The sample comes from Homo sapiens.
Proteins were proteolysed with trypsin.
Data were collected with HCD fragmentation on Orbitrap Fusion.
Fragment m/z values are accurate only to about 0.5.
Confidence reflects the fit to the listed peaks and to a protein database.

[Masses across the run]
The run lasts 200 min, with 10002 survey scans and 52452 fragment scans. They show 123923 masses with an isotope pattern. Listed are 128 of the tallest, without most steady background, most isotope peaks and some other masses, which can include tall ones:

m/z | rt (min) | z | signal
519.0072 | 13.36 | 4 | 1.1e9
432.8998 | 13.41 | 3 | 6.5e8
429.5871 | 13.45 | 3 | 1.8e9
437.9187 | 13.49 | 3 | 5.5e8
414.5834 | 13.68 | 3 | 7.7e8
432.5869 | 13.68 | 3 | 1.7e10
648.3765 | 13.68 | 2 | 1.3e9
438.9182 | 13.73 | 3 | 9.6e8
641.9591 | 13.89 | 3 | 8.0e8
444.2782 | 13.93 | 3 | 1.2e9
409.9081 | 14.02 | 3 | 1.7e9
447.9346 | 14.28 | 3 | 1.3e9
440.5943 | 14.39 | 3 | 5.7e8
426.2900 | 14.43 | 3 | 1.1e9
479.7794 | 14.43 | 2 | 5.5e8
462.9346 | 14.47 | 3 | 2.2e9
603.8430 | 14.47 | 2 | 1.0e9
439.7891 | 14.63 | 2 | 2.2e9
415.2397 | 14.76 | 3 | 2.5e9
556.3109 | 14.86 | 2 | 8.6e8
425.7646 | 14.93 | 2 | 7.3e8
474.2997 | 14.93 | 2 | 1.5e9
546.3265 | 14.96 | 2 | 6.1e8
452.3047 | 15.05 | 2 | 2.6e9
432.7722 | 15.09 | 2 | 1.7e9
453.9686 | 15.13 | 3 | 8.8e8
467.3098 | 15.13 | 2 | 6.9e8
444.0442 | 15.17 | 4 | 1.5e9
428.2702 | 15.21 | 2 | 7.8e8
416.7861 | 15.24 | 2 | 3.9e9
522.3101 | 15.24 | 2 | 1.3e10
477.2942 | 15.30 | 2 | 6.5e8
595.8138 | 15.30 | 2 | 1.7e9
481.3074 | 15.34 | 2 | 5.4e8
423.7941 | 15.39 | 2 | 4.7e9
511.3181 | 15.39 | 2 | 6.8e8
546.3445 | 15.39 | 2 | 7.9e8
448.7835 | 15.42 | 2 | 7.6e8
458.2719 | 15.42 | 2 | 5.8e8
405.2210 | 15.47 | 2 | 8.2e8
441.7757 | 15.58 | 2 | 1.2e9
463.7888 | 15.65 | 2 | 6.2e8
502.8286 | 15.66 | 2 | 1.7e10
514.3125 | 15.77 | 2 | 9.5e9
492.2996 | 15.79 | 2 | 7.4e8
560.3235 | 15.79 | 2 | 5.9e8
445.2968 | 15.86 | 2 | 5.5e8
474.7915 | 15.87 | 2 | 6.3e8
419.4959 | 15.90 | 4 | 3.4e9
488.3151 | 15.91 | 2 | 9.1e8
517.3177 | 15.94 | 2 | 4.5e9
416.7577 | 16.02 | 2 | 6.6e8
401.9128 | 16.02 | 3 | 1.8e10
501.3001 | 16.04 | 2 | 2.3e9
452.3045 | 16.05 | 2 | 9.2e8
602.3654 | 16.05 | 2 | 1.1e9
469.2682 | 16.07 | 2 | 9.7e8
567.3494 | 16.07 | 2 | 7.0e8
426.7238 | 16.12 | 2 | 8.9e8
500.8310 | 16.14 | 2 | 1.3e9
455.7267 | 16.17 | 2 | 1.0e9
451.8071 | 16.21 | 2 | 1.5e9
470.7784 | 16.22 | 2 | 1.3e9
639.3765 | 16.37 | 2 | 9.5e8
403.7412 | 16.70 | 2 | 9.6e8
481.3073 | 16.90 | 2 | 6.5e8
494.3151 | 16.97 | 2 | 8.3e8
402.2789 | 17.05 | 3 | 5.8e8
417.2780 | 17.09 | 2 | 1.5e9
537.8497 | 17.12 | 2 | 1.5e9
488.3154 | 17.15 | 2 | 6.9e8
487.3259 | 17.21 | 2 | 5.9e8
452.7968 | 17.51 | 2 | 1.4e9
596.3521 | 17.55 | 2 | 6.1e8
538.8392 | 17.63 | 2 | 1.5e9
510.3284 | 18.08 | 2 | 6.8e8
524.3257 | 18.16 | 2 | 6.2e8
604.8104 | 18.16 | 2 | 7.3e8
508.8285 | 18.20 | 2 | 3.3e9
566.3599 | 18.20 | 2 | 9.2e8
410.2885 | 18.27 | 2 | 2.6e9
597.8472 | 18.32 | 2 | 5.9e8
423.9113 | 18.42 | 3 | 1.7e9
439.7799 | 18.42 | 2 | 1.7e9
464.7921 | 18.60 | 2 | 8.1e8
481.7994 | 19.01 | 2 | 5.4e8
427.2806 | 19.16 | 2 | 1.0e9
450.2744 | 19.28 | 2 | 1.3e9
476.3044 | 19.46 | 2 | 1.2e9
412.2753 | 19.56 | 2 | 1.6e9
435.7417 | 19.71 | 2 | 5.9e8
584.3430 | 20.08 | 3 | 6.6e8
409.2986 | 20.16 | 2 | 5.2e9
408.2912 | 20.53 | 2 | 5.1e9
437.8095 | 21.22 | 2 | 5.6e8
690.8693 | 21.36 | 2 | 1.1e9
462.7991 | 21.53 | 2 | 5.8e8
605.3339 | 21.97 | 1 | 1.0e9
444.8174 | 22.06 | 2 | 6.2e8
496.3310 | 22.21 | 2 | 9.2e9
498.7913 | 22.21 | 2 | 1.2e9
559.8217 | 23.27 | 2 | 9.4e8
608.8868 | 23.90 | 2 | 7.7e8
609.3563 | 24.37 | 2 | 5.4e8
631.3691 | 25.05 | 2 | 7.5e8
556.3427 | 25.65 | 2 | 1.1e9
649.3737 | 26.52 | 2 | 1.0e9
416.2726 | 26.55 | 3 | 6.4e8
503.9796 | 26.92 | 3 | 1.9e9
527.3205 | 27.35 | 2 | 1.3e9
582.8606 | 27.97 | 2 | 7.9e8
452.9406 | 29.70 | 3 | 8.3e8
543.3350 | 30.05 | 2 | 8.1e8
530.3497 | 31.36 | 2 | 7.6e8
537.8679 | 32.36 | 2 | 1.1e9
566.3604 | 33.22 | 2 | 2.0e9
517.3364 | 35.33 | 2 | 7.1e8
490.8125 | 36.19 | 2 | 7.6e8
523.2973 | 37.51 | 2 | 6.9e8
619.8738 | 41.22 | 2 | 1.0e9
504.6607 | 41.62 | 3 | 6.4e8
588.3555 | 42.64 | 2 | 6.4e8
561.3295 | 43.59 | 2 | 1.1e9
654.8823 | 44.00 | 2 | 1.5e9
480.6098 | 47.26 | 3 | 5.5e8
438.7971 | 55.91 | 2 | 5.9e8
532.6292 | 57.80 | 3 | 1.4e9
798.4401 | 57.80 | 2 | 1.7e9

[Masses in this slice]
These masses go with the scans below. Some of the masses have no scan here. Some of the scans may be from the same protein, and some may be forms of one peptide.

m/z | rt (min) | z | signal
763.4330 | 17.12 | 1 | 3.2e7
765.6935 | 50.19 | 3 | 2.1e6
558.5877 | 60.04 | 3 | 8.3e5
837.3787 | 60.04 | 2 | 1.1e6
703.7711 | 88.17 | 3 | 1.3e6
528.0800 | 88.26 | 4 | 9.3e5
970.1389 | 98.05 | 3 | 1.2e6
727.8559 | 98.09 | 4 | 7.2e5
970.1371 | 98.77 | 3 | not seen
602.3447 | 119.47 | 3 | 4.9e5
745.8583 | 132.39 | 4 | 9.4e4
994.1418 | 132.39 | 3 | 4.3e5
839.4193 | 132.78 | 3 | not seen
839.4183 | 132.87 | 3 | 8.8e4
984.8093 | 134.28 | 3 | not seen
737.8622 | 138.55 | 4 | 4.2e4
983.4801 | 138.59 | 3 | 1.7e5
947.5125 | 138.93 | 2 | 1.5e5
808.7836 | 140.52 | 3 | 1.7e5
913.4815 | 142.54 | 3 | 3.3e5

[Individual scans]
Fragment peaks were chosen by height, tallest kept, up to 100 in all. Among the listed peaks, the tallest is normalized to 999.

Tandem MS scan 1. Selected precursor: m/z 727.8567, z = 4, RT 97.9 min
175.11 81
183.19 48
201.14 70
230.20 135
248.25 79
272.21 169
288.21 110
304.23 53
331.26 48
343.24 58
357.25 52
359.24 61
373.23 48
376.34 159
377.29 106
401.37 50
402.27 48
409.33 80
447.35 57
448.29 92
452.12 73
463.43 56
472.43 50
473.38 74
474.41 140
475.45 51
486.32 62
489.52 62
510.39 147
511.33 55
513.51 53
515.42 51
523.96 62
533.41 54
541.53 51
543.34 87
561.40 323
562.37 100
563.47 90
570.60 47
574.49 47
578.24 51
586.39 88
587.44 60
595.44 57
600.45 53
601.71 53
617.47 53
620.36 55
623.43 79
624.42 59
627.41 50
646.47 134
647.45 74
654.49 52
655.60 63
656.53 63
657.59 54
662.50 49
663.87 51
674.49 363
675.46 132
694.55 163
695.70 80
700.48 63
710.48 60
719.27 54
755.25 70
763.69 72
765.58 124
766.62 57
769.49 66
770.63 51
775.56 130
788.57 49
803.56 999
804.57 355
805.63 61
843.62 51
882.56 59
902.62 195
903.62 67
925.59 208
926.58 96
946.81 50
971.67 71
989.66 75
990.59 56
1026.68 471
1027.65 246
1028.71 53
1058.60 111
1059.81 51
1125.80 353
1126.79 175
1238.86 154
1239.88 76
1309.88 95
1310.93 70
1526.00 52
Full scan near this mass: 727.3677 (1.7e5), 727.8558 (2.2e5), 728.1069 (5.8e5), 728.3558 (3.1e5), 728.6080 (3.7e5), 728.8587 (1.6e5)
Explained peaks: 272.21 = y2 +PR | 409.33 = y3 +H | 510.39 = y4 +T | 623.43 = y5 +L | 694.55 = y6 +A | 765.58 = y7 +A | 925.59 = y8 +C[Carbamidomethyl] | 463.43 = y8^2 | 1026.68 = y9 +T | 1125.80 = y10 +V | 1238.86 = y11 +L | 1309.88 = y12 +A | 655.60 = y12^2 | 1526.00 = y14 +SE | 763.69 = y14^2 | 843.62 = y15^2 +C[Carbamidomethyl] | 474.41 = b2 +[TMT6plex]-ED | 561.40 = b3 +S | 674.49 = b4 +L | 803.56 = b5 +E | 902.62 = b6 +V | 989.66 = b7 +S | 543.34 = b3-18 | 971.67 = b7-18 | 1058.60 = b8-18 | 533.41 = a3 | 775.56 = a5 | 646.47 = a4 or y12-18^2 | 475.45 = b2 isotope | 511.33 = y4 isotope | 562.37 = b3 isotope | 675.46 = b4 isotope | 695.70 = y6 isotope | 766.62 = y7 isotope | 804.57 = b5 isotope | 903.62 = b6 isotope | 926.58 = y8 isotope | 990.59 = b7 isotope | 1027.65 = y9 isotope | 1126.79 = y10 isotope | 1239.88 = y11 isotope | 1310.93 = y12 isotope
Candidates:
- [TMT6plex]-EDSLEVSSFC[Carbamidomethyl]SEALVTC[Carbamidomethyl]AALTHPR | near certain, 99%
Protein: Proline-, glutamic acid- and leucine-rich protein 1 (PELP1, Q8IZL8)

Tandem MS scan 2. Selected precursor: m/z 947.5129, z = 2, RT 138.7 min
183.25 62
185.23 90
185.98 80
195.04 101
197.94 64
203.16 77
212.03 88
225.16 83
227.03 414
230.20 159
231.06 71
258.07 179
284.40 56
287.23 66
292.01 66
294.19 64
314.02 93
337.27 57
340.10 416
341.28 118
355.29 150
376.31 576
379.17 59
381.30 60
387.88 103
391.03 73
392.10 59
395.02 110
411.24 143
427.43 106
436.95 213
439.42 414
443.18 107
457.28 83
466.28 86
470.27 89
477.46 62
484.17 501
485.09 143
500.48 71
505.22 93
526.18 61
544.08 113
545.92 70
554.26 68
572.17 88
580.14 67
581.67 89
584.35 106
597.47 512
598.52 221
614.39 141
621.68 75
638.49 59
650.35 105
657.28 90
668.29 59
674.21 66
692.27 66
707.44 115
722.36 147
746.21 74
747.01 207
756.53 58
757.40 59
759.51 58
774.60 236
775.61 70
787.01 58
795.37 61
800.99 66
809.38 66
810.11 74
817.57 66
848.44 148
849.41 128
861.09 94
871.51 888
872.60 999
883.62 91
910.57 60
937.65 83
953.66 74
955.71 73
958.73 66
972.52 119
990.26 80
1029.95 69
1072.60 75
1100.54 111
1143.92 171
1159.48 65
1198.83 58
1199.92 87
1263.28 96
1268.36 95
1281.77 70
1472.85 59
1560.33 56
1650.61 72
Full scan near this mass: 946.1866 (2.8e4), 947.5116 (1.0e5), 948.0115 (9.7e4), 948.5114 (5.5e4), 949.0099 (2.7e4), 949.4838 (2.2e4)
Explained peaks: 376.31 = y1 +K[TMT6plex] | 774.60 = y4 +PWD | 871.51 = y5 +P | 1198.83 = y8 +VLD | 258.07 = b3 +[Acetyl]-AGS | 355.29 = b4 +P | 484.17 = b5 +E | 597.47 = b6 +L | 795.37 = b8 +VV | 756.53 = y4-18 | 757.40 = y4-17 | 337.27 = b4-18 | 466.28 = b5-18 | 230.20 = a3 | 485.09 = b5 isotope | 598.52 = b6 isotope | 775.61 = y4 isotope
Candidates:
- [Acetyl]-AGSPELVVLDPPWDK[TMT6plex] | near certain, 99%
Protein: Kinetochore-associated protein NSL1 homolog (NSL1, Q96IY1)

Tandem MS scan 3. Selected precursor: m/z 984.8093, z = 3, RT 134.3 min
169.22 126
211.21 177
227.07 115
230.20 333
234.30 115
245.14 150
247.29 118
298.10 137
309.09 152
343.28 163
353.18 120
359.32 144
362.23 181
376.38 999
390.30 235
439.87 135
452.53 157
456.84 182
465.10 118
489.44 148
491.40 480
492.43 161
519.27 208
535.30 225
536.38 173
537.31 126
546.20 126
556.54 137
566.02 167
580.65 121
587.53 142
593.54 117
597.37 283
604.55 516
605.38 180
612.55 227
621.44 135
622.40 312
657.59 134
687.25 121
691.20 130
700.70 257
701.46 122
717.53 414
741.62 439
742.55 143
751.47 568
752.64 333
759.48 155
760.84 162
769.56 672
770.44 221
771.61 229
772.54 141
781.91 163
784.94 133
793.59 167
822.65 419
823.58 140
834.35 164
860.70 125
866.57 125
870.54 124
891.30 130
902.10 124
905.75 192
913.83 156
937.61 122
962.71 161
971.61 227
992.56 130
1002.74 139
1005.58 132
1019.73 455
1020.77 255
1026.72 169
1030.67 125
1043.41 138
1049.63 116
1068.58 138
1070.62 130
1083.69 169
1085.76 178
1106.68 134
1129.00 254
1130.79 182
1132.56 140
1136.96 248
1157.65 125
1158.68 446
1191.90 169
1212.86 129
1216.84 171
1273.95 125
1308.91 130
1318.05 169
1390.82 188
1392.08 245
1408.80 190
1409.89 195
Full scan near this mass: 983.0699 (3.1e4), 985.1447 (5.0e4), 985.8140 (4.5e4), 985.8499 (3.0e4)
Explained peaks: 376.38 = y1 +K[TMT6plex] | 491.40 = y2 +D | 604.55 = y3 +L | 751.47 = y4 +F | 822.65 = y5 +A | 1026.72 = y7 +GM[Oxidation] | 1083.69 = y8 +G | 962.71 = y15^2 | 535.30 = b2 +[TMT6plex]-DW[Trp->Kynurenin] | 622.40 = b3 +S | 769.56 = b4 +F | 866.57 = b5 +P | 1158.68 = b7 +YE | 1408.80 = b9 +YS | 992.56 = b15^2 | 359.32 = y1-17 | 492.43 = y2 isotope | 605.38 = y3 isotope | 752.64 = y4 isotope | 770.44 = b4 isotope | 823.58 = y5 isotope | 1409.89 = b9 isotope
Candidates:
- [TMT6plex]-DW[Trp->Kynurenin]SFPYEYSYGLQGGM[Oxidation]AFLDK[TMT6plex] | very likely, 85%
Protein: Atlastin-3 (ATL3, Q6DD88)

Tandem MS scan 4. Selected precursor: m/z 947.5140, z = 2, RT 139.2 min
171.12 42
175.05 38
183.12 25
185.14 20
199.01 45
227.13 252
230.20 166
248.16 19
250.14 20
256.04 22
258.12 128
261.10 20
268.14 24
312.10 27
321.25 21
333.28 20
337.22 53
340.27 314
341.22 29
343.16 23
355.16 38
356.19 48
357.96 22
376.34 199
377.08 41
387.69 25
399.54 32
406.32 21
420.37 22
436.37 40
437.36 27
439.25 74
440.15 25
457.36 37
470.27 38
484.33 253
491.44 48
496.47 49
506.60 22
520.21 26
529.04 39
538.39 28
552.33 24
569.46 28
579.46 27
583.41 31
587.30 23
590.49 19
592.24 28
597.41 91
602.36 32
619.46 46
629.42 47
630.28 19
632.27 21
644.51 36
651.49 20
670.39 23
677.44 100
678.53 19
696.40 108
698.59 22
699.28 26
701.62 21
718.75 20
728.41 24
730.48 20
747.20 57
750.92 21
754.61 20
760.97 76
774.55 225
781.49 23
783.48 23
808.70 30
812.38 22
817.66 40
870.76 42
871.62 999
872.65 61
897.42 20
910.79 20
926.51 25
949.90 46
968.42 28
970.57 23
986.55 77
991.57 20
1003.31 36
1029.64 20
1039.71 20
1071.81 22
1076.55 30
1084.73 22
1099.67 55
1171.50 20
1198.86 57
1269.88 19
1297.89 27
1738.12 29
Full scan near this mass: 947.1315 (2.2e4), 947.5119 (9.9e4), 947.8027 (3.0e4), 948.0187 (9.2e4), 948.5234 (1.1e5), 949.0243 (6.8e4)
Same precursor as scan 2. Recurring here: scan 2's b3, b4, b5, b6, y1, y4, y5 and y8.
Explained peaks: 376.34 = y1 +K[TMT6plex] | 491.44 = y2 +D | 677.44 = y3 +W | 774.55 = y4 +P | 871.62 = y5 +P | 986.55 = y6 +D | 1099.67 = y7 +L | 1198.86 = y8 +V | 1297.89 = y9 +V | 171.12 = b2 +[Acetyl]-AG | 258.12 = b3 +S | 355.16 = b4 +P | 484.33 = b5 +E | 597.41 = b6 +L | 696.40 = b7 +V | 337.22 = b4-18 | 579.46 = b6-18 | 230.20 = a3 | 569.46 = a6 | 872.65 = y5 isotope
Candidates:
- [Acetyl]-AGSPELVVLDPPWDK[TMT6plex] | near certain, 99%
Protein: Kinetochore-associated protein NSL1 homolog (NSL1, Q96IY1)

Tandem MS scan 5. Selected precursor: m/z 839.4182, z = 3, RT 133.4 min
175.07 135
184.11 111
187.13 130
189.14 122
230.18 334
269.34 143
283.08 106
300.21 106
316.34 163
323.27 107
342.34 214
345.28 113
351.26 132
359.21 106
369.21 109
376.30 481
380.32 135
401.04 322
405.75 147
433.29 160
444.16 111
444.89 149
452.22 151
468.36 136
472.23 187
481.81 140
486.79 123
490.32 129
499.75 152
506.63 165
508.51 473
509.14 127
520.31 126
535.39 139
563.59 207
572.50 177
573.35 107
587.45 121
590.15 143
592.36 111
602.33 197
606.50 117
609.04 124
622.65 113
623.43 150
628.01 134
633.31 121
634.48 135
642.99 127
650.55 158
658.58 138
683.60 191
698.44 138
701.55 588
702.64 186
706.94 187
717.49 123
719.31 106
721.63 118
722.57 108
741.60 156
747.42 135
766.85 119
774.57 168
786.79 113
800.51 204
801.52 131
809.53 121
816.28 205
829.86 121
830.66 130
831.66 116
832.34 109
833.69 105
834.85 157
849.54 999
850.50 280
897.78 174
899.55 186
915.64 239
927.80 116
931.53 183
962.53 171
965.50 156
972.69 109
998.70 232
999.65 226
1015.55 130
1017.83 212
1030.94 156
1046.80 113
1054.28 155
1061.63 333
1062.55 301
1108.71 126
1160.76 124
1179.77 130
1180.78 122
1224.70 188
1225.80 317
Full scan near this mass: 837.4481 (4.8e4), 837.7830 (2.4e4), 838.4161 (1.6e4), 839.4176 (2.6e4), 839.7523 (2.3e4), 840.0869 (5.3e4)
Explained peaks: 508.51 = y4 | 623.43 = y5 +D | 849.54 = y7 +PE | 1061.63 = y9 +PD | 1224.70 = y10 +Y | 345.28 = b1 +[TMT6plex]-D | 701.55 = b5 | 800.51 = b6 +V | 401.04 = b6^2 | 915.64 = b7 +D | 1179.77 = b9 +TY | 998.70 = b8-18 | 702.64 = b5 isotope | 850.50 = y7 isotope | 1180.78 = b9 isotope
Candidates:
- [TMT6plex]-DAVSVVDTYLYPDPEDVFSR | near certain, 99%
Protein: Deoxyribonuclease-1-like 2 (DNASE1L2, Q92874)

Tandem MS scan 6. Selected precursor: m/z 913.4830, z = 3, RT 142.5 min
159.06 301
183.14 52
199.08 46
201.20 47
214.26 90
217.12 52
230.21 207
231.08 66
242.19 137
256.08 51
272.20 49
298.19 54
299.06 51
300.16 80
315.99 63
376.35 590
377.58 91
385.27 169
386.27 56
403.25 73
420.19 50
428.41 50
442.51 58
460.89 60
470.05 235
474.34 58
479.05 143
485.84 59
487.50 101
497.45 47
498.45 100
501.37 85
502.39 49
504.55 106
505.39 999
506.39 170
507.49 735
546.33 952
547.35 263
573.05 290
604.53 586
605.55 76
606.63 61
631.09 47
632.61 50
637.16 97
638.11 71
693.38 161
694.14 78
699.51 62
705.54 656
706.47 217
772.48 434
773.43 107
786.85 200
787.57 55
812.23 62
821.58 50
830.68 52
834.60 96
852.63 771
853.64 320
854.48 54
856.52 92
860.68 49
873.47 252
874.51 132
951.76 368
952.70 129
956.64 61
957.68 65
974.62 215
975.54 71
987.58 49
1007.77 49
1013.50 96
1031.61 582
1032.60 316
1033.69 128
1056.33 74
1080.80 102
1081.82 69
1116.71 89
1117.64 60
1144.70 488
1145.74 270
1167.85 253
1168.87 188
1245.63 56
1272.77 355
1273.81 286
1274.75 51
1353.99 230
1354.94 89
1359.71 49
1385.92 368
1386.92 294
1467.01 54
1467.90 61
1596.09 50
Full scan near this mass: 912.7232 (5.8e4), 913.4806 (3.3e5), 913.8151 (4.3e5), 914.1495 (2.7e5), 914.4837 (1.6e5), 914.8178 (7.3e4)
Explained peaks: 376.35 = y1 +K[TMT6plex] | 505.39 = y2 +E | 604.53 = y3 +V | 705.54 = y4 +T | 852.63 = y5 +F | 951.76 = y6 +V | 1080.80 = y7 +E | 1167.85 = y8 +S | 1353.99 = y9 +W | 1467.01 = y10 +I | 546.33 = b4 | 772.48 = b6 +PE | 873.47 = b7 +T | 974.62 = b8 +T | 1031.61 = b9 +G | 1144.70 = b10 +I | 573.05 = b10^2 | 1272.77 = b11 +Q | 637.16 = b11^2 | 1385.92 = b12 +I | 693.38 = b12^2 | 786.85 = b13^2 +W | 487.50 = y2-18 | 834.60 = y5-18 | 856.52 = b7-17 | 956.64 = b8-18 | 1013.50 = b9-18 | 159.06 = immonium W | 506.39 = y2 isotope | 547.35 = b4 isotope | 605.55 = y3 isotope | 706.47 = y4 isotope | 773.43 = b6 isotope | 853.64 = y5 isotope | 874.51 = b7 isotope | 952.70 = y6 isotope | 975.54 = b8 isotope | 1032.60 = b9 isotope | 1081.82 = y7 isotope | 1145.74 = b10 isotope | 1168.87 = y8 isotope | 1273.81 = b11 isotope | 1354.94 = y9 isotope | 1386.92 = b12 isotope | 1467.90 = y10 isotope
Candidates:
- [TMT6plex]-GGSDPETTGIQIWSEVFTVEK[TMT6plex] | near certain, 99%
Protein: Atlastin-3 (ATL3, Q6DD88)

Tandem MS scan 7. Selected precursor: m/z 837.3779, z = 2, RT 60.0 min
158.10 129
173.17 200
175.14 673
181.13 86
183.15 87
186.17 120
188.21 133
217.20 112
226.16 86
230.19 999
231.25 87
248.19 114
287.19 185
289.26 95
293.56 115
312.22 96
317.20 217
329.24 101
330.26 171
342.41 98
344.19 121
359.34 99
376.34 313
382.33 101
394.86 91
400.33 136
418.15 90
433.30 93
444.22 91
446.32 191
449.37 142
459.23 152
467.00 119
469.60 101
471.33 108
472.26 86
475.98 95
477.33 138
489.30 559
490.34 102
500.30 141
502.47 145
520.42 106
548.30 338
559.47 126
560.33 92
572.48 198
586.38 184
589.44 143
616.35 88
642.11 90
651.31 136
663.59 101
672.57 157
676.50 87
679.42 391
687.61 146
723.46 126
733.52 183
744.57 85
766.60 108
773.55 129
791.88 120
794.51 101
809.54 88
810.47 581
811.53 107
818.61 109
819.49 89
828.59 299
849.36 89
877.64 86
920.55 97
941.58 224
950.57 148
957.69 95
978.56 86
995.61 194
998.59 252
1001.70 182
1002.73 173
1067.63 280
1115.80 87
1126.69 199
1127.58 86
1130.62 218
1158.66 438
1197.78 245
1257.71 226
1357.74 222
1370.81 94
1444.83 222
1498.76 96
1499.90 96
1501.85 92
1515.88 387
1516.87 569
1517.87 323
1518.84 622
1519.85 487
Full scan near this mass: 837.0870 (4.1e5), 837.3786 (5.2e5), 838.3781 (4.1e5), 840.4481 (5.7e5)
Explained peaks: 175.14 = y1 +R | 676.50 = y5 | 733.52 = y6 +G | 995.61 = y8 +MM | 1126.69 = y9 +M | 1197.78 = y10 +A | 1357.74 = y11 +C[Carbamidomethyl] | 477.33 = b2 +[TMT6plex]-SC[Carbamidomethyl] | 548.30 = b3 +A | 810.47 = b5 +MM | 941.58 = b6 +M | 998.59 = b7 +G | 1158.66 = b8 +C[Carbamidomethyl] | 1257.71 = b9 +V | 1370.81 = b10 +I | 1499.90 = b11 +E | 978.56 = y8-17 | 449.37 = a2 | 520.42 = a3 | 1130.62 = a8 | 679.42 = b4 or y11^2 | 828.59 = prec-18^2 | 811.53 = b5 isotope | 1127.58 = y9 isotope
Candidates:
- [TMT6plex]-SC[Carbamidomethyl]AMMMGC[Carbamidomethyl]VIER | near certain, 99%
Protein: Large ribosomal subunit protein mL39 (MRPL39, Q9NYK5)

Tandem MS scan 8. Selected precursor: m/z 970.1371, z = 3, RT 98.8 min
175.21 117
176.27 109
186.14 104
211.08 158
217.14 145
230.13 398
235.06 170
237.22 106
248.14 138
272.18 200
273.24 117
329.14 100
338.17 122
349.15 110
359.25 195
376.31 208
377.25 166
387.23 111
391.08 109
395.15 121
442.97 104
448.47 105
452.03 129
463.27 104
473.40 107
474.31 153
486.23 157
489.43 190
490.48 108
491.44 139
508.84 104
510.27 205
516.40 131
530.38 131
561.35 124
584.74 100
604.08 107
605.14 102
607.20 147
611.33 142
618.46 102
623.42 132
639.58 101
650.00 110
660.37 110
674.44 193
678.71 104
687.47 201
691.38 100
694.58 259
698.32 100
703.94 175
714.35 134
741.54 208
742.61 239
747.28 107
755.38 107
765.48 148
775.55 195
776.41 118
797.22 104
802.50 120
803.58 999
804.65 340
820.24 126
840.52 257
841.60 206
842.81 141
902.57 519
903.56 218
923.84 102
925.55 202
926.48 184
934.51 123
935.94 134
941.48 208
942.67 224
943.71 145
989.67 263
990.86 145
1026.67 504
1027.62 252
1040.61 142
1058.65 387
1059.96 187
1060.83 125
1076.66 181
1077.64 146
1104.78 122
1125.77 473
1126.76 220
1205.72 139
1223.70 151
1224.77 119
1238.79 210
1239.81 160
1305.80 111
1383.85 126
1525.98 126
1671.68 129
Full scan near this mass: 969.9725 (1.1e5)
The same neutral mass as scan 1, at another charge. Recurring here: that scan's y5, y6, y7, y8, y9, y10, y11 and y14.
Explained peaks: 175.21 = y1 +R | 272.18 = y2 +P | 510.27 = y4 +TH | 623.42 = y5 +L | 694.58 = y6 +A | 765.48 = y7 +A | 925.55 = y8 +C[Carbamidomethyl] | 1026.67 = y9 +T | 1125.77 = y10 +V | 1238.79 = y11 +L | 1525.98 = y14 +SEA | 359.25 = b1 +[TMT6plex]-E | 474.31 = b2 +D | 561.35 = b3 +S | 674.44 = b4 +L | 803.58 = b5 +E | 902.57 = b6 +V | 989.67 = b7 +S | 1076.66 = b8 +S | 1223.70 = b9 +F | 1383.85 = b10 +C[Carbamidomethyl] | 1058.65 = b8-18 | 1205.72 = b9-18 | 804.65 = b5 isotope | 903.56 = b6 isotope | 990.86 = b7 isotope | 1027.62 = y9 isotope | 1077.64 = b8 isotope | 1126.76 = y10 isotope | 1224.77 = b9 isotope | 1239.81 = y11 isotope
Candidates:
- [TMT6plex]-EDSLEVSSFC[Carbamidomethyl]SEALVTC[Carbamidomethyl]AALTHPR | near certain, 99%
Protein: Proline-, glutamic acid- and leucine-rich protein 1 (PELP1, Q8IZL8)

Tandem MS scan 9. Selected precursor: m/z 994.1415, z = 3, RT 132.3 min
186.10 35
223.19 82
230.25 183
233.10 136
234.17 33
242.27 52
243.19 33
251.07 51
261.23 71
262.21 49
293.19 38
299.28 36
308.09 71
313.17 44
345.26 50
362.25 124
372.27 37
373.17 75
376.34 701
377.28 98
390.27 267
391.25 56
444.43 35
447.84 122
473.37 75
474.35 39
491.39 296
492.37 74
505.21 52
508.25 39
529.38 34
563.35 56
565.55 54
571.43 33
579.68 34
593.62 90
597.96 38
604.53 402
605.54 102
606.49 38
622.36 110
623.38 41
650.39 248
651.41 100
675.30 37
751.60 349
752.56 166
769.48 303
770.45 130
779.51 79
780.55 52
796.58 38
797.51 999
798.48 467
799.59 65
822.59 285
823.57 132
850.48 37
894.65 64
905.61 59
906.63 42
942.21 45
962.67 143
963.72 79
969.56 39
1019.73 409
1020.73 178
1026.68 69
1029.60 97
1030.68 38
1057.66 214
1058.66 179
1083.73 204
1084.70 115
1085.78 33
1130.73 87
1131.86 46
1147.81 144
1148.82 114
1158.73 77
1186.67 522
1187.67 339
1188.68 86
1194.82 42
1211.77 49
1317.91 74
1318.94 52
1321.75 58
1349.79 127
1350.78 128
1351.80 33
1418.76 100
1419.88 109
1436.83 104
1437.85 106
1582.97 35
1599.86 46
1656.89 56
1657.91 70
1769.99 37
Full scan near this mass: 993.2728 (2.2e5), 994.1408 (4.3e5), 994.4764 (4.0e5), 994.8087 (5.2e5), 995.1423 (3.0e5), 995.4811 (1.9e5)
Relative to scan 3, this peptide measures about 28.00 Da heavier. The peaks in common include scan 3's y1, y2, y3, y4, y5, y7, y8 and y15^2. Moved by the same mass: scan 3's b2 to 563.35, b3 to 650.39, b4 to 797.51, b5 to 894.65, b7 to 1186.67.
Explained peaks: 376.34 = y1 +K[TMT6plex] | 491.39 = y2 +D | 604.53 = y3 +L | 751.60 = y4 +F | 822.59 = y5 +A | 1026.68 = y7 +GM[Oxidation] | 1083.73 = y8 +G | 1211.77 = y9 +Q | 962.67 = y15^2 | 345.26 = b1 +[TMT6plex]-D | 563.35 = b2 +W[Dioxidation] | 650.39 = b3 +S | 797.51 = b4 +F | 894.65 = b5 +P | 447.84 = b5^2 | 1057.66 = b6 +Y | 1186.67 = b7 +E | 1349.79 = b8 +Y | 1436.83 = b9 +S | 1599.86 = b10 +Y | 1656.89 = b11 +G | 1769.99 = b12 +L | 473.37 = y2-18 | 1194.82 = y9-17 | 779.51 = b4-18 | 1418.76 = b9-18 | 622.36 = a3 | 769.48 = a4 | 1029.60 = a6 | 1321.75 = a8 | 377.28 = y1 isotope | 492.37 = y2 isotope | 605.54 = y3 isotope | 651.41 = b3 isotope | 752.56 = y4 isotope | 798.48 = b4 isotope | 823.57 = y5 isotope | 1058.66 = b6 isotope | 1084.70 = y8 isotope | 1187.67 = b7 isotope | 1350.78 = b8 isotope | 1419.88 = b9-18 isotope | 1437.85 = b9 isotope | 1657.91 = b11 isotope
Candidates:
- [TMT6plex]-DW[Dioxidation]SFPYEYSYGLQGGM[Oxidation]AFLDK[TMT6plex] | very likely, 90%
Protein: Atlastin-3 (ATL3, Q6DD88)

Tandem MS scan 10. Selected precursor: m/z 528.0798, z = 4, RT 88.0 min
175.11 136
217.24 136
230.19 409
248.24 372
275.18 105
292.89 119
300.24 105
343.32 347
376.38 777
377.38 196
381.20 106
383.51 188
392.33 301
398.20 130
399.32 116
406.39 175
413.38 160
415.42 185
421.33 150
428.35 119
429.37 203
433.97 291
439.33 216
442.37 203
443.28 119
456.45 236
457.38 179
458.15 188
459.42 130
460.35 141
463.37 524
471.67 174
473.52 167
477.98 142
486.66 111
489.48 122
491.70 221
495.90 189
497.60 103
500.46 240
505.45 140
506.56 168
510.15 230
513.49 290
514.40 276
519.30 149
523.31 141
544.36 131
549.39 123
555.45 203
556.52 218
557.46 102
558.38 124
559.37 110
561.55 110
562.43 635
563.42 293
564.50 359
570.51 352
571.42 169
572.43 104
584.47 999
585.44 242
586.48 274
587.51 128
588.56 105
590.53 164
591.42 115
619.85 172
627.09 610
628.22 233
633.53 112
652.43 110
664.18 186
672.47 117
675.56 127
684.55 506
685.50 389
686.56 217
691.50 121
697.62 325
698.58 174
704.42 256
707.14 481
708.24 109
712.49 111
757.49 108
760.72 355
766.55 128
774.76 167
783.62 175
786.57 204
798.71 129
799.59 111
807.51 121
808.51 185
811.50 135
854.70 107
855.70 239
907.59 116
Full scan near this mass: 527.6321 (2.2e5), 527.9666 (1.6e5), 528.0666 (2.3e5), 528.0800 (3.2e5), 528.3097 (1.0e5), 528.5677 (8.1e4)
Explained peaks: 376.38 = y1 +K[TMT6plex] | 463.37 = y2 +S | 562.43 = y3 +V | 855.70 = y6 +PPV | 506.56 = y7^2 +R | 570.51 = y8^2 +Q | 627.09 = y9^2 +L | 707.14 = y10^2 +C[Carbamidomethyl] | 343.32 = b1 +[TMT6plex]-L | 456.45 = b2 +L | 513.49 = b3 +G | 584.47 = b4 +A | 697.62 = b5 +L | 774.76 = b12^2 | 377.38 = y1 isotope | 563.42 = y3 isotope | 585.44 = b4 isotope | 698.58 = b5 isotope
Candidates:
- [TMT6plex]-LLGALC[Carbamidomethyl]LQRPPVVSK[TMT6plex] | near certain, 99%
Protein: Large ribosomal subunit protein mL46 (MRPL46, Q9H2W6)

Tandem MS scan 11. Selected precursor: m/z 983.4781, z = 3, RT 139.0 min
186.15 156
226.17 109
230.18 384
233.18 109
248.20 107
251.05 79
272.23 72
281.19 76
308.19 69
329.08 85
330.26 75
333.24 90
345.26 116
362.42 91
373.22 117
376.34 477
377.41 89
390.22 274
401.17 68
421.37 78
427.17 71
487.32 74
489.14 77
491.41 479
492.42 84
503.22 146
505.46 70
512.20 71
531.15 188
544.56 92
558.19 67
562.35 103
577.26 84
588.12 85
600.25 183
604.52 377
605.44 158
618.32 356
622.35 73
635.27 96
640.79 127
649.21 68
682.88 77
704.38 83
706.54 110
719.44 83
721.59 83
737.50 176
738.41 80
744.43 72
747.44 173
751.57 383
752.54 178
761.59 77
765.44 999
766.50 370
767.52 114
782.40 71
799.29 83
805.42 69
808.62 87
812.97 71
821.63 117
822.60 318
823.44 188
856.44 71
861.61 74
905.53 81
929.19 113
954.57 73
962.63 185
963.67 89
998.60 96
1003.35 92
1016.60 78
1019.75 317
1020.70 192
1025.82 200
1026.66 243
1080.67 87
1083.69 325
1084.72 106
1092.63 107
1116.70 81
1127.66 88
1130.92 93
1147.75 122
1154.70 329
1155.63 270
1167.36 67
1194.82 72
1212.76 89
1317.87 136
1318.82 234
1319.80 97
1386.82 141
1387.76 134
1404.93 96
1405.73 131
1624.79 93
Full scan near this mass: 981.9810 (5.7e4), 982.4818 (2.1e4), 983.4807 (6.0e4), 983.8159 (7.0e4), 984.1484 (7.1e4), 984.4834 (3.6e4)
Against scan 3, the neutral mass is about 3.99 Da lighter. Shared peaks include that scan's y1, y2, y3, y4, y5, y7 and y8. Moved by the same mass: that scan's b3 to 618.32, b4 to 765.44, b7 to 1154.70.
Explained peaks: 376.34 = y1 +K[TMT6plex] | 491.41 = y2 +D | 604.52 = y3 +L | 751.57 = y4 +F | 822.60 = y5 +A | 1026.66 = y7 +GM[Oxidation] | 1083.69 = y8 +G | 1092.63 = y17^2 | 345.26 = b1 +[TMT6plex]-D | 618.32 = b3 +WS | 765.44 = b4 +F | 1154.70 = b7 +PYE | 1624.79 = b11 | 812.97 = b11^2 | 747.44 = b4-18 | 737.50 = a4 | 377.41 = y1 isotope | 492.42 = y2 isotope | 605.44 = y3 isotope | 752.54 = y4 isotope | 766.50 = b4 isotope | 823.44 = y5 isotope | 1084.72 = y8 isotope | 1155.63 = b7 isotope
Candidates:
- [TMT6plex]-DWSFPYEYSYGLQGGM[Oxidation]AFLDK[TMT6plex] | near certain, 99%
Protein: Atlastin-3 (ATL3, Q6DD88)

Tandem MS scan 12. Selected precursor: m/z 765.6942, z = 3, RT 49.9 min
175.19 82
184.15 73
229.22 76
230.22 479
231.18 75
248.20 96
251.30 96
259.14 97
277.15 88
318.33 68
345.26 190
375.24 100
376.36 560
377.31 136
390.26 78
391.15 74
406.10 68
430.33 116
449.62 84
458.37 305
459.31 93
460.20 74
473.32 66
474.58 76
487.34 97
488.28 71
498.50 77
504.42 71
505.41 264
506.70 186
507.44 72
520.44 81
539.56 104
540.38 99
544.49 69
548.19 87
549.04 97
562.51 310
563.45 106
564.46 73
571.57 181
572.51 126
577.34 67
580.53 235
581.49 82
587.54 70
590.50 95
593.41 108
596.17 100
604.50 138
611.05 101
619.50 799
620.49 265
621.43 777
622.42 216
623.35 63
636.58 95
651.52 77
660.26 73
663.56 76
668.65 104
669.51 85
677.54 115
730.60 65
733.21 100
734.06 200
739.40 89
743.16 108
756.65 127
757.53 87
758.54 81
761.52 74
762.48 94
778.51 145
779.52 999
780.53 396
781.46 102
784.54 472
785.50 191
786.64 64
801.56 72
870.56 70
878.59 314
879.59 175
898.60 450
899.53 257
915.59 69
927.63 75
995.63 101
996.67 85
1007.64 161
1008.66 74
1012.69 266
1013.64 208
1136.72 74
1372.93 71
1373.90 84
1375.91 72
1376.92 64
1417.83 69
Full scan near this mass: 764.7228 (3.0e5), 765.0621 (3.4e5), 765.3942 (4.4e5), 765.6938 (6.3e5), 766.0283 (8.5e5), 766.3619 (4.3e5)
Explained peaks: 376.36 = y1 +K[TMT6plex] | 505.41 = y2 +E | 562.51 = y3 +G | 619.50 = y4 +G | 779.52 = y5 +C[Carbamidomethyl] | 390.26 = y5^2 | 878.59 = y6 +V | 1007.64 = y7 +E | 504.42 = y7^2 | 1136.72 = y8 +E | 756.65 = y11^2 +NNM[Oxidation] | 345.26 = b1 +[TMT6plex]-D | 458.37 = b2 +I | 621.43 = b3 +Y | 784.54 = b4 +Y | 898.60 = b5 +N | 1012.69 = b6 +N | 580.53 = b7^2 +M[Oxidation] | 1417.83 = b9 +EE | 544.49 = y3-18 | 761.52 = y5-18 | 762.48 = y5-17 | 995.63 = b6-17 | 571.57 = b7-18^2 | 430.33 = a2 | 593.41 = a3 | 870.56 = a5 | 377.31 = y1 isotope | 459.31 = b2 isotope | 563.45 = y3 isotope | 620.49 = y4 isotope | 622.42 = b3 isotope | 780.53 = y5 isotope | 785.50 = b4 isotope | 879.59 = y6 isotope | 899.53 = b5 isotope | 1008.66 = y7 isotope | 1013.64 = b6 isotope
Candidates:
- [TMT6plex]-DIYYNNM[Oxidation]EEVC[Carbamidomethyl]GGEK[TMT6plex] | near certain, 99%
Protein: Atlastin-3 (ATL3, Q6DD88)

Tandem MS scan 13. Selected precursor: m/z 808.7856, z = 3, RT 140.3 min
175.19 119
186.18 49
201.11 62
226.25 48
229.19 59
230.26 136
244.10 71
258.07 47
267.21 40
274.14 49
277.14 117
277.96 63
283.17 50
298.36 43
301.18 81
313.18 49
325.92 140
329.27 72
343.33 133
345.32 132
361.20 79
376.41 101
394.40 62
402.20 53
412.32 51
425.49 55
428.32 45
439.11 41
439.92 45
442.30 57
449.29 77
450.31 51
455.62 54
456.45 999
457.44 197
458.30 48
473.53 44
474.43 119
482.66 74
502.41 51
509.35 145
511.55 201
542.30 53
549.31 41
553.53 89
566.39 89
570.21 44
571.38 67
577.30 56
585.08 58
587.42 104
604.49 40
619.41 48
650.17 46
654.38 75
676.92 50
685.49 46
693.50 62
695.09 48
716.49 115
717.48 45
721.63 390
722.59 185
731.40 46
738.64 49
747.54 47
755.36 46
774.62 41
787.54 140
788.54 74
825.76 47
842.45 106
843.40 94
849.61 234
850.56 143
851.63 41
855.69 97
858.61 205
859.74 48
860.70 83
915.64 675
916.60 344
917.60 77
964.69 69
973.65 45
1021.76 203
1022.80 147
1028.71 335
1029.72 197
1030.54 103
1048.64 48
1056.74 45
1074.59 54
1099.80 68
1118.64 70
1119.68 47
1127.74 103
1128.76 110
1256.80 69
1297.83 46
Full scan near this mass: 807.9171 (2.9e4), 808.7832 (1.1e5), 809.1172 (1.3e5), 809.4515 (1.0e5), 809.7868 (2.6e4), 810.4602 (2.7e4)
Explained peaks: 175.19 = y1 +R | 345.32 = y3 +AV | 474.43 = y4 +E | 587.42 = y5 +L | 716.49 = y6 +E | 787.54 = y7 +A | 858.61 = y8 +A | 915.64 = y9 +G | 1028.71 = y10 +L | 1127.74 = y11 +V | 1256.80 = y12 +E | 343.33 = b1 +[TMT6plex]-L | 456.45 = b2 +L | 553.53 = b3 +P | 325.92 = b4^2 +P | 721.63 = b5 +A | 849.61 = b6 +Q | 964.69 = b7 +D | 1021.76 = b8 +G | 511.55 = b8^2 | 1297.83 = b10 +FE | 457.44 = b2 isotope | 717.48 = y6 isotope | 722.59 = b5 isotope | 850.56 = b6 isotope | 859.74 = y8 isotope | 916.60 = y9 isotope | 1022.80 = b8 isotope | 1029.72 = y10 isotope
Candidates:
- [TMT6plex]-LLPPAQDGFEVLGAAELEAVR | near certain, 99%
Protein: Immunity-related GTPase family Q protein (IRGQ, Q8WZA9)

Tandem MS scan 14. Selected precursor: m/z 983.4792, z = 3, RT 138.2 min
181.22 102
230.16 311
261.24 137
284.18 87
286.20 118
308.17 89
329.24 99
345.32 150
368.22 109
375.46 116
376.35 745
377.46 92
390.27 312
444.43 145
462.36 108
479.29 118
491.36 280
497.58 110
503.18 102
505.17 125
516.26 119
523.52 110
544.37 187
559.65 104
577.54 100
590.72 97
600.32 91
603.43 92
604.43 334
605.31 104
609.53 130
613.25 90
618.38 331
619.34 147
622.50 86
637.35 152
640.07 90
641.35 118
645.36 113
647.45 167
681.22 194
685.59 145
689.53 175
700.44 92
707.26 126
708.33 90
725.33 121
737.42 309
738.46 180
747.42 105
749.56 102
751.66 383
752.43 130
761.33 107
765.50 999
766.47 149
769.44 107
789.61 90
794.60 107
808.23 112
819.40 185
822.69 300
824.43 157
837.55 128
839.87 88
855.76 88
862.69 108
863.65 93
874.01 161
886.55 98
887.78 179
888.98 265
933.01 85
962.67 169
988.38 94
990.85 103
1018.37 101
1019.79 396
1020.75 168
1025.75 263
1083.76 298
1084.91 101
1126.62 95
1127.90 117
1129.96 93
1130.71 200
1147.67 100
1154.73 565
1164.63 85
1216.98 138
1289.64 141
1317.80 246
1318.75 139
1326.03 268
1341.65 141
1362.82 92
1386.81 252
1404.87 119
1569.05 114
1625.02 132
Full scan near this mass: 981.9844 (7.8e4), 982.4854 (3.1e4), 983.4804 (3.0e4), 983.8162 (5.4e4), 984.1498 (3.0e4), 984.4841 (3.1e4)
Same precursor as scan 11. The peaks in common include that scan's b7, b11, y1, y2, y3, y4, y5 and y8.
Explained peaks: 376.35 = y1 +K[TMT6plex] | 491.36 = y2 +D | 604.43 = y3 +L | 751.66 = y4 +F | 822.69 = y5 +A | 1083.76 = y8 +GGM[Oxidation] | 345.32 = b1 +[TMT6plex]-D | 618.38 = b3 +WS | 765.50 = b4 +F | 862.69 = b5 +P | 1025.75 = b6 +Y | 1154.73 = b7 +E | 1317.80 = b8 +Y | 1404.87 = b9 +S | 1625.02 = b11 +YG | 990.85 = b15^2 | 1386.81 = b9-18 | 377.46 = y1 isotope | 605.31 = y3 isotope | 619.34 = b3 isotope | 766.47 = b4 isotope | 1084.91 = y8 isotope | 1318.75 = b8 isotope
Candidates:
- [TMT6plex]-DWSFPYEYSYGLQGGM[Oxidation]AFLDK[TMT6plex] | near certain, 99%
Protein: Atlastin-3 (ATL3, Q6DD88)

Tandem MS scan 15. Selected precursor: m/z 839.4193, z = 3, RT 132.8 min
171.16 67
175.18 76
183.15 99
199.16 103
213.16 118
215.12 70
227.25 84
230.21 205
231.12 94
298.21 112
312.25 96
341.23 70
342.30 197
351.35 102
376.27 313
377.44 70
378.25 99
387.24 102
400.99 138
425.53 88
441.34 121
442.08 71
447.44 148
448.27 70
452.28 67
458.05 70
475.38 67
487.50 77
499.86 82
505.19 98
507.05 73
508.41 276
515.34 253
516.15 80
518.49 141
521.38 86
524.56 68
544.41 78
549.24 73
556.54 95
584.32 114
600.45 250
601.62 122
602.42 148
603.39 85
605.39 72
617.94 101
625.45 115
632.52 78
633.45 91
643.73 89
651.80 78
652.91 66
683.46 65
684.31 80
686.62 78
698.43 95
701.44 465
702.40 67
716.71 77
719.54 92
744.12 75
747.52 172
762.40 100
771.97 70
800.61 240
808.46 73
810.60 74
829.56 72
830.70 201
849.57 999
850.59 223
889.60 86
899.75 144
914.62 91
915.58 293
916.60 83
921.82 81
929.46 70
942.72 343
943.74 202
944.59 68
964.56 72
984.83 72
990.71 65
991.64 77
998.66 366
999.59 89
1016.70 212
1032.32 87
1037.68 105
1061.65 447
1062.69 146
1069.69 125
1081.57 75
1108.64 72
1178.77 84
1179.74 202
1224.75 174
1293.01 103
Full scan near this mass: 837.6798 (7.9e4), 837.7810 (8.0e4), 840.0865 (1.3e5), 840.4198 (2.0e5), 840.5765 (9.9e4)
Same precursor as scan 5. Shared peaks include that scan's b5, b6, b7, b9, y4, y7, y9 and y10.
Explained peaks: 175.18 = y1 +R | 508.41 = y4 +VFS | 312.25 = y5^2 +D | 849.57 = y7 +PE | 425.53 = y7^2 | 964.56 = y8 +D | 1061.65 = y9 +P | 1224.75 = y10 +Y | 515.34 = b3 +[TMT6plex]-DAV | 602.42 = b4 +S | 701.44 = b5 +V | 800.61 = b6 +V | 915.58 = b7 +D | 1016.70 = b8 +T | 1179.74 = b9 +Y | 605.39 = y5-18 | 683.46 = b5-18 | 998.66 = b8-18 | 719.54 = b11-18^2 | 487.50 = a3 | 516.15 = b3 isotope | 702.40 = b5 isotope | 850.59 = y7 isotope | 916.60 = b7 isotope | 999.59 = b8-18 isotope | 1062.69 = y9 isotope
Candidates:
- [TMT6plex]-DAVSVVDTYLYPDPEDVFSR | near certain, 99%
Protein: Deoxyribonuclease-1-like 2 (DNASE1L2, Q92874)

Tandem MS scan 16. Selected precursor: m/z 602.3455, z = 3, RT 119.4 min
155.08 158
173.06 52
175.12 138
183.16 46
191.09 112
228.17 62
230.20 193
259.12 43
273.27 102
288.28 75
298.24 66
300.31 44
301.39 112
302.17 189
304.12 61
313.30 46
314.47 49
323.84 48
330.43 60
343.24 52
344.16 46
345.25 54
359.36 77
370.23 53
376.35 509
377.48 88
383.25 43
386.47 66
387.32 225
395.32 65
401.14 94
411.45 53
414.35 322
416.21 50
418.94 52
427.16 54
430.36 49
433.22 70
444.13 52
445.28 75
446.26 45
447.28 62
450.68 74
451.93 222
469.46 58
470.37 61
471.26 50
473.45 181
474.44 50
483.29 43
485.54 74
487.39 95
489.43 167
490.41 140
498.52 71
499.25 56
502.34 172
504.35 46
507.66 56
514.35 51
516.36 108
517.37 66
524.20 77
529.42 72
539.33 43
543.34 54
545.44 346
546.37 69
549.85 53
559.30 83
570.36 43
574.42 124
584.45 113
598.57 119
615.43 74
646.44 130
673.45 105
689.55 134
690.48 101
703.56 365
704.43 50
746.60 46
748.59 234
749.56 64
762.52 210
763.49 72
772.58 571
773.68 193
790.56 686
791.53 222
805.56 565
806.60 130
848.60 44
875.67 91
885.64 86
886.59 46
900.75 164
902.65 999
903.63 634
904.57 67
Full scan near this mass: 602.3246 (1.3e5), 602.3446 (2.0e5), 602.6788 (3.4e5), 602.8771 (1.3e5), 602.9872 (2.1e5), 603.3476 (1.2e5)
Explained peaks: 175.12 = y1 +R | 288.28 = y2 +I | 387.32 = y3 +V | 502.34 = y4 +D | 748.59 = y6 +FV | 805.56 = y7 +G | 902.65 = y8 +P | 451.93 = y8^2 | 414.35 = b2 +[TMT6plex]-AL | 545.44 = b3 +M | 646.44 = b4 +T | 703.56 = b5 +G | 790.56 = b6 +S | 584.45 = y5-17 | 772.58 = b6-18 | 273.27 = a1 | 762.52 = a6 | 301.39 = b1 or y5^2 | 885.64 = b7-18 or y8-17 | 546.37 = b3 isotope | 704.43 = b5 isotope | 749.56 = y6 isotope | 773.68 = b6-18 isotope | 791.53 = b6 isotope | 806.60 = y7 isotope
Candidates:
- [TMT6plex]-ALMTGSLPGFVDVIR | near certain, 99%
Protein: GPI ethanolamine phosphate transferase 2, catalytic subunit (PIGG, Q5H8A4)

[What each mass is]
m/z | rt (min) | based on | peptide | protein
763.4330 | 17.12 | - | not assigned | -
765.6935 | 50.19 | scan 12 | [TMT6plex]-DIYYNNM[Oxidation]EEVC[Carbamidomethyl]GGEK[TMT6plex] | ATL3
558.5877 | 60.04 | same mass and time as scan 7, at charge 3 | [TMT6plex]-SC[Carbamidomethyl]AMMMGC[Carbamidomethyl]VIER | MRPL39
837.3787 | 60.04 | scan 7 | [TMT6plex]-SC[Carbamidomethyl]AMMMGC[Carbamidomethyl]VIER | MRPL39
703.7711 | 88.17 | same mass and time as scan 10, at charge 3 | [TMT6plex]-LLGALC[Carbamidomethyl]LQRPPVVSK[TMT6plex] | MRPL46
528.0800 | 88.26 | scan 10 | [TMT6plex]-LLGALC[Carbamidomethyl]LQRPPVVSK[TMT6plex] | MRPL46
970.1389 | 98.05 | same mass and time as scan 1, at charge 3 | [TMT6plex]-EDSLEVSSFC[Carbamidomethyl]SEALVTC[Carbamidomethyl]AALTHPR | PELP1
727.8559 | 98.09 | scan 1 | [TMT6plex]-EDSLEVSSFC[Carbamidomethyl]SEALVTC[Carbamidomethyl]AALTHPR | PELP1
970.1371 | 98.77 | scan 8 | [TMT6plex]-EDSLEVSSFC[Carbamidomethyl]SEALVTC[Carbamidomethyl]AALTHPR | PELP1
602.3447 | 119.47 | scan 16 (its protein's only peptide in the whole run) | [TMT6plex]-ALMTGSLPGFVDVIR | PIGG (rests on one peptide)
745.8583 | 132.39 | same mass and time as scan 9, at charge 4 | [TMT6plex]-DW[Dioxidation]SFPYEYSYGLQGGM[Oxidation]AFLDK[TMT6plex] | ATL3
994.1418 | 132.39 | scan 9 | [TMT6plex]-DW[Dioxidation]SFPYEYSYGLQGGM[Oxidation]AFLDK[TMT6plex] | ATL3
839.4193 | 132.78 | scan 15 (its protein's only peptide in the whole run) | [TMT6plex]-DAVSVVDTYLYPDPEDVFSR | DNASE1L2 (rests on one peptide)
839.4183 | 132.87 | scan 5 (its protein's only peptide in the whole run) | [TMT6plex]-DAVSVVDTYLYPDPEDVFSR | DNASE1L2 (rests on one peptide)
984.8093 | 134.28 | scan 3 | [TMT6plex]-DW[Trp->Kynurenin]SFPYEYSYGLQGGM[Oxidation]AFLDK[TMT6plex] | ATL3
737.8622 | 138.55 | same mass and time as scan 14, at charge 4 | [TMT6plex]-DWSFPYEYSYGLQGGM[Oxidation]AFLDK[TMT6plex] | ATL3
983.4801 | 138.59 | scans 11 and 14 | [TMT6plex]-DWSFPYEYSYGLQGGM[Oxidation]AFLDK[TMT6plex] | ATL3
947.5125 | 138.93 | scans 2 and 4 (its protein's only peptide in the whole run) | [Acetyl]-AGSPELVVLDPPWDK[TMT6plex] | NSL1 (rests on one peptide)
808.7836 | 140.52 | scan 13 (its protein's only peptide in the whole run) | [TMT6plex]-LLPPAQDGFEVLGAAELEAVR | IRGQ (rests on one peptide)
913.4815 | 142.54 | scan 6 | [TMT6plex]-GGSDPETTGIQIWSEVFTVEK[TMT6plex] | ATL3

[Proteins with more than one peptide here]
- Scans 3, 6, 9, 11, 12 and 14: 3 peptides of Atlastin-3 (ATL3, Q6DD88). These scans cover residues 110-130, 214-234 and 361-375 of its 541 residues.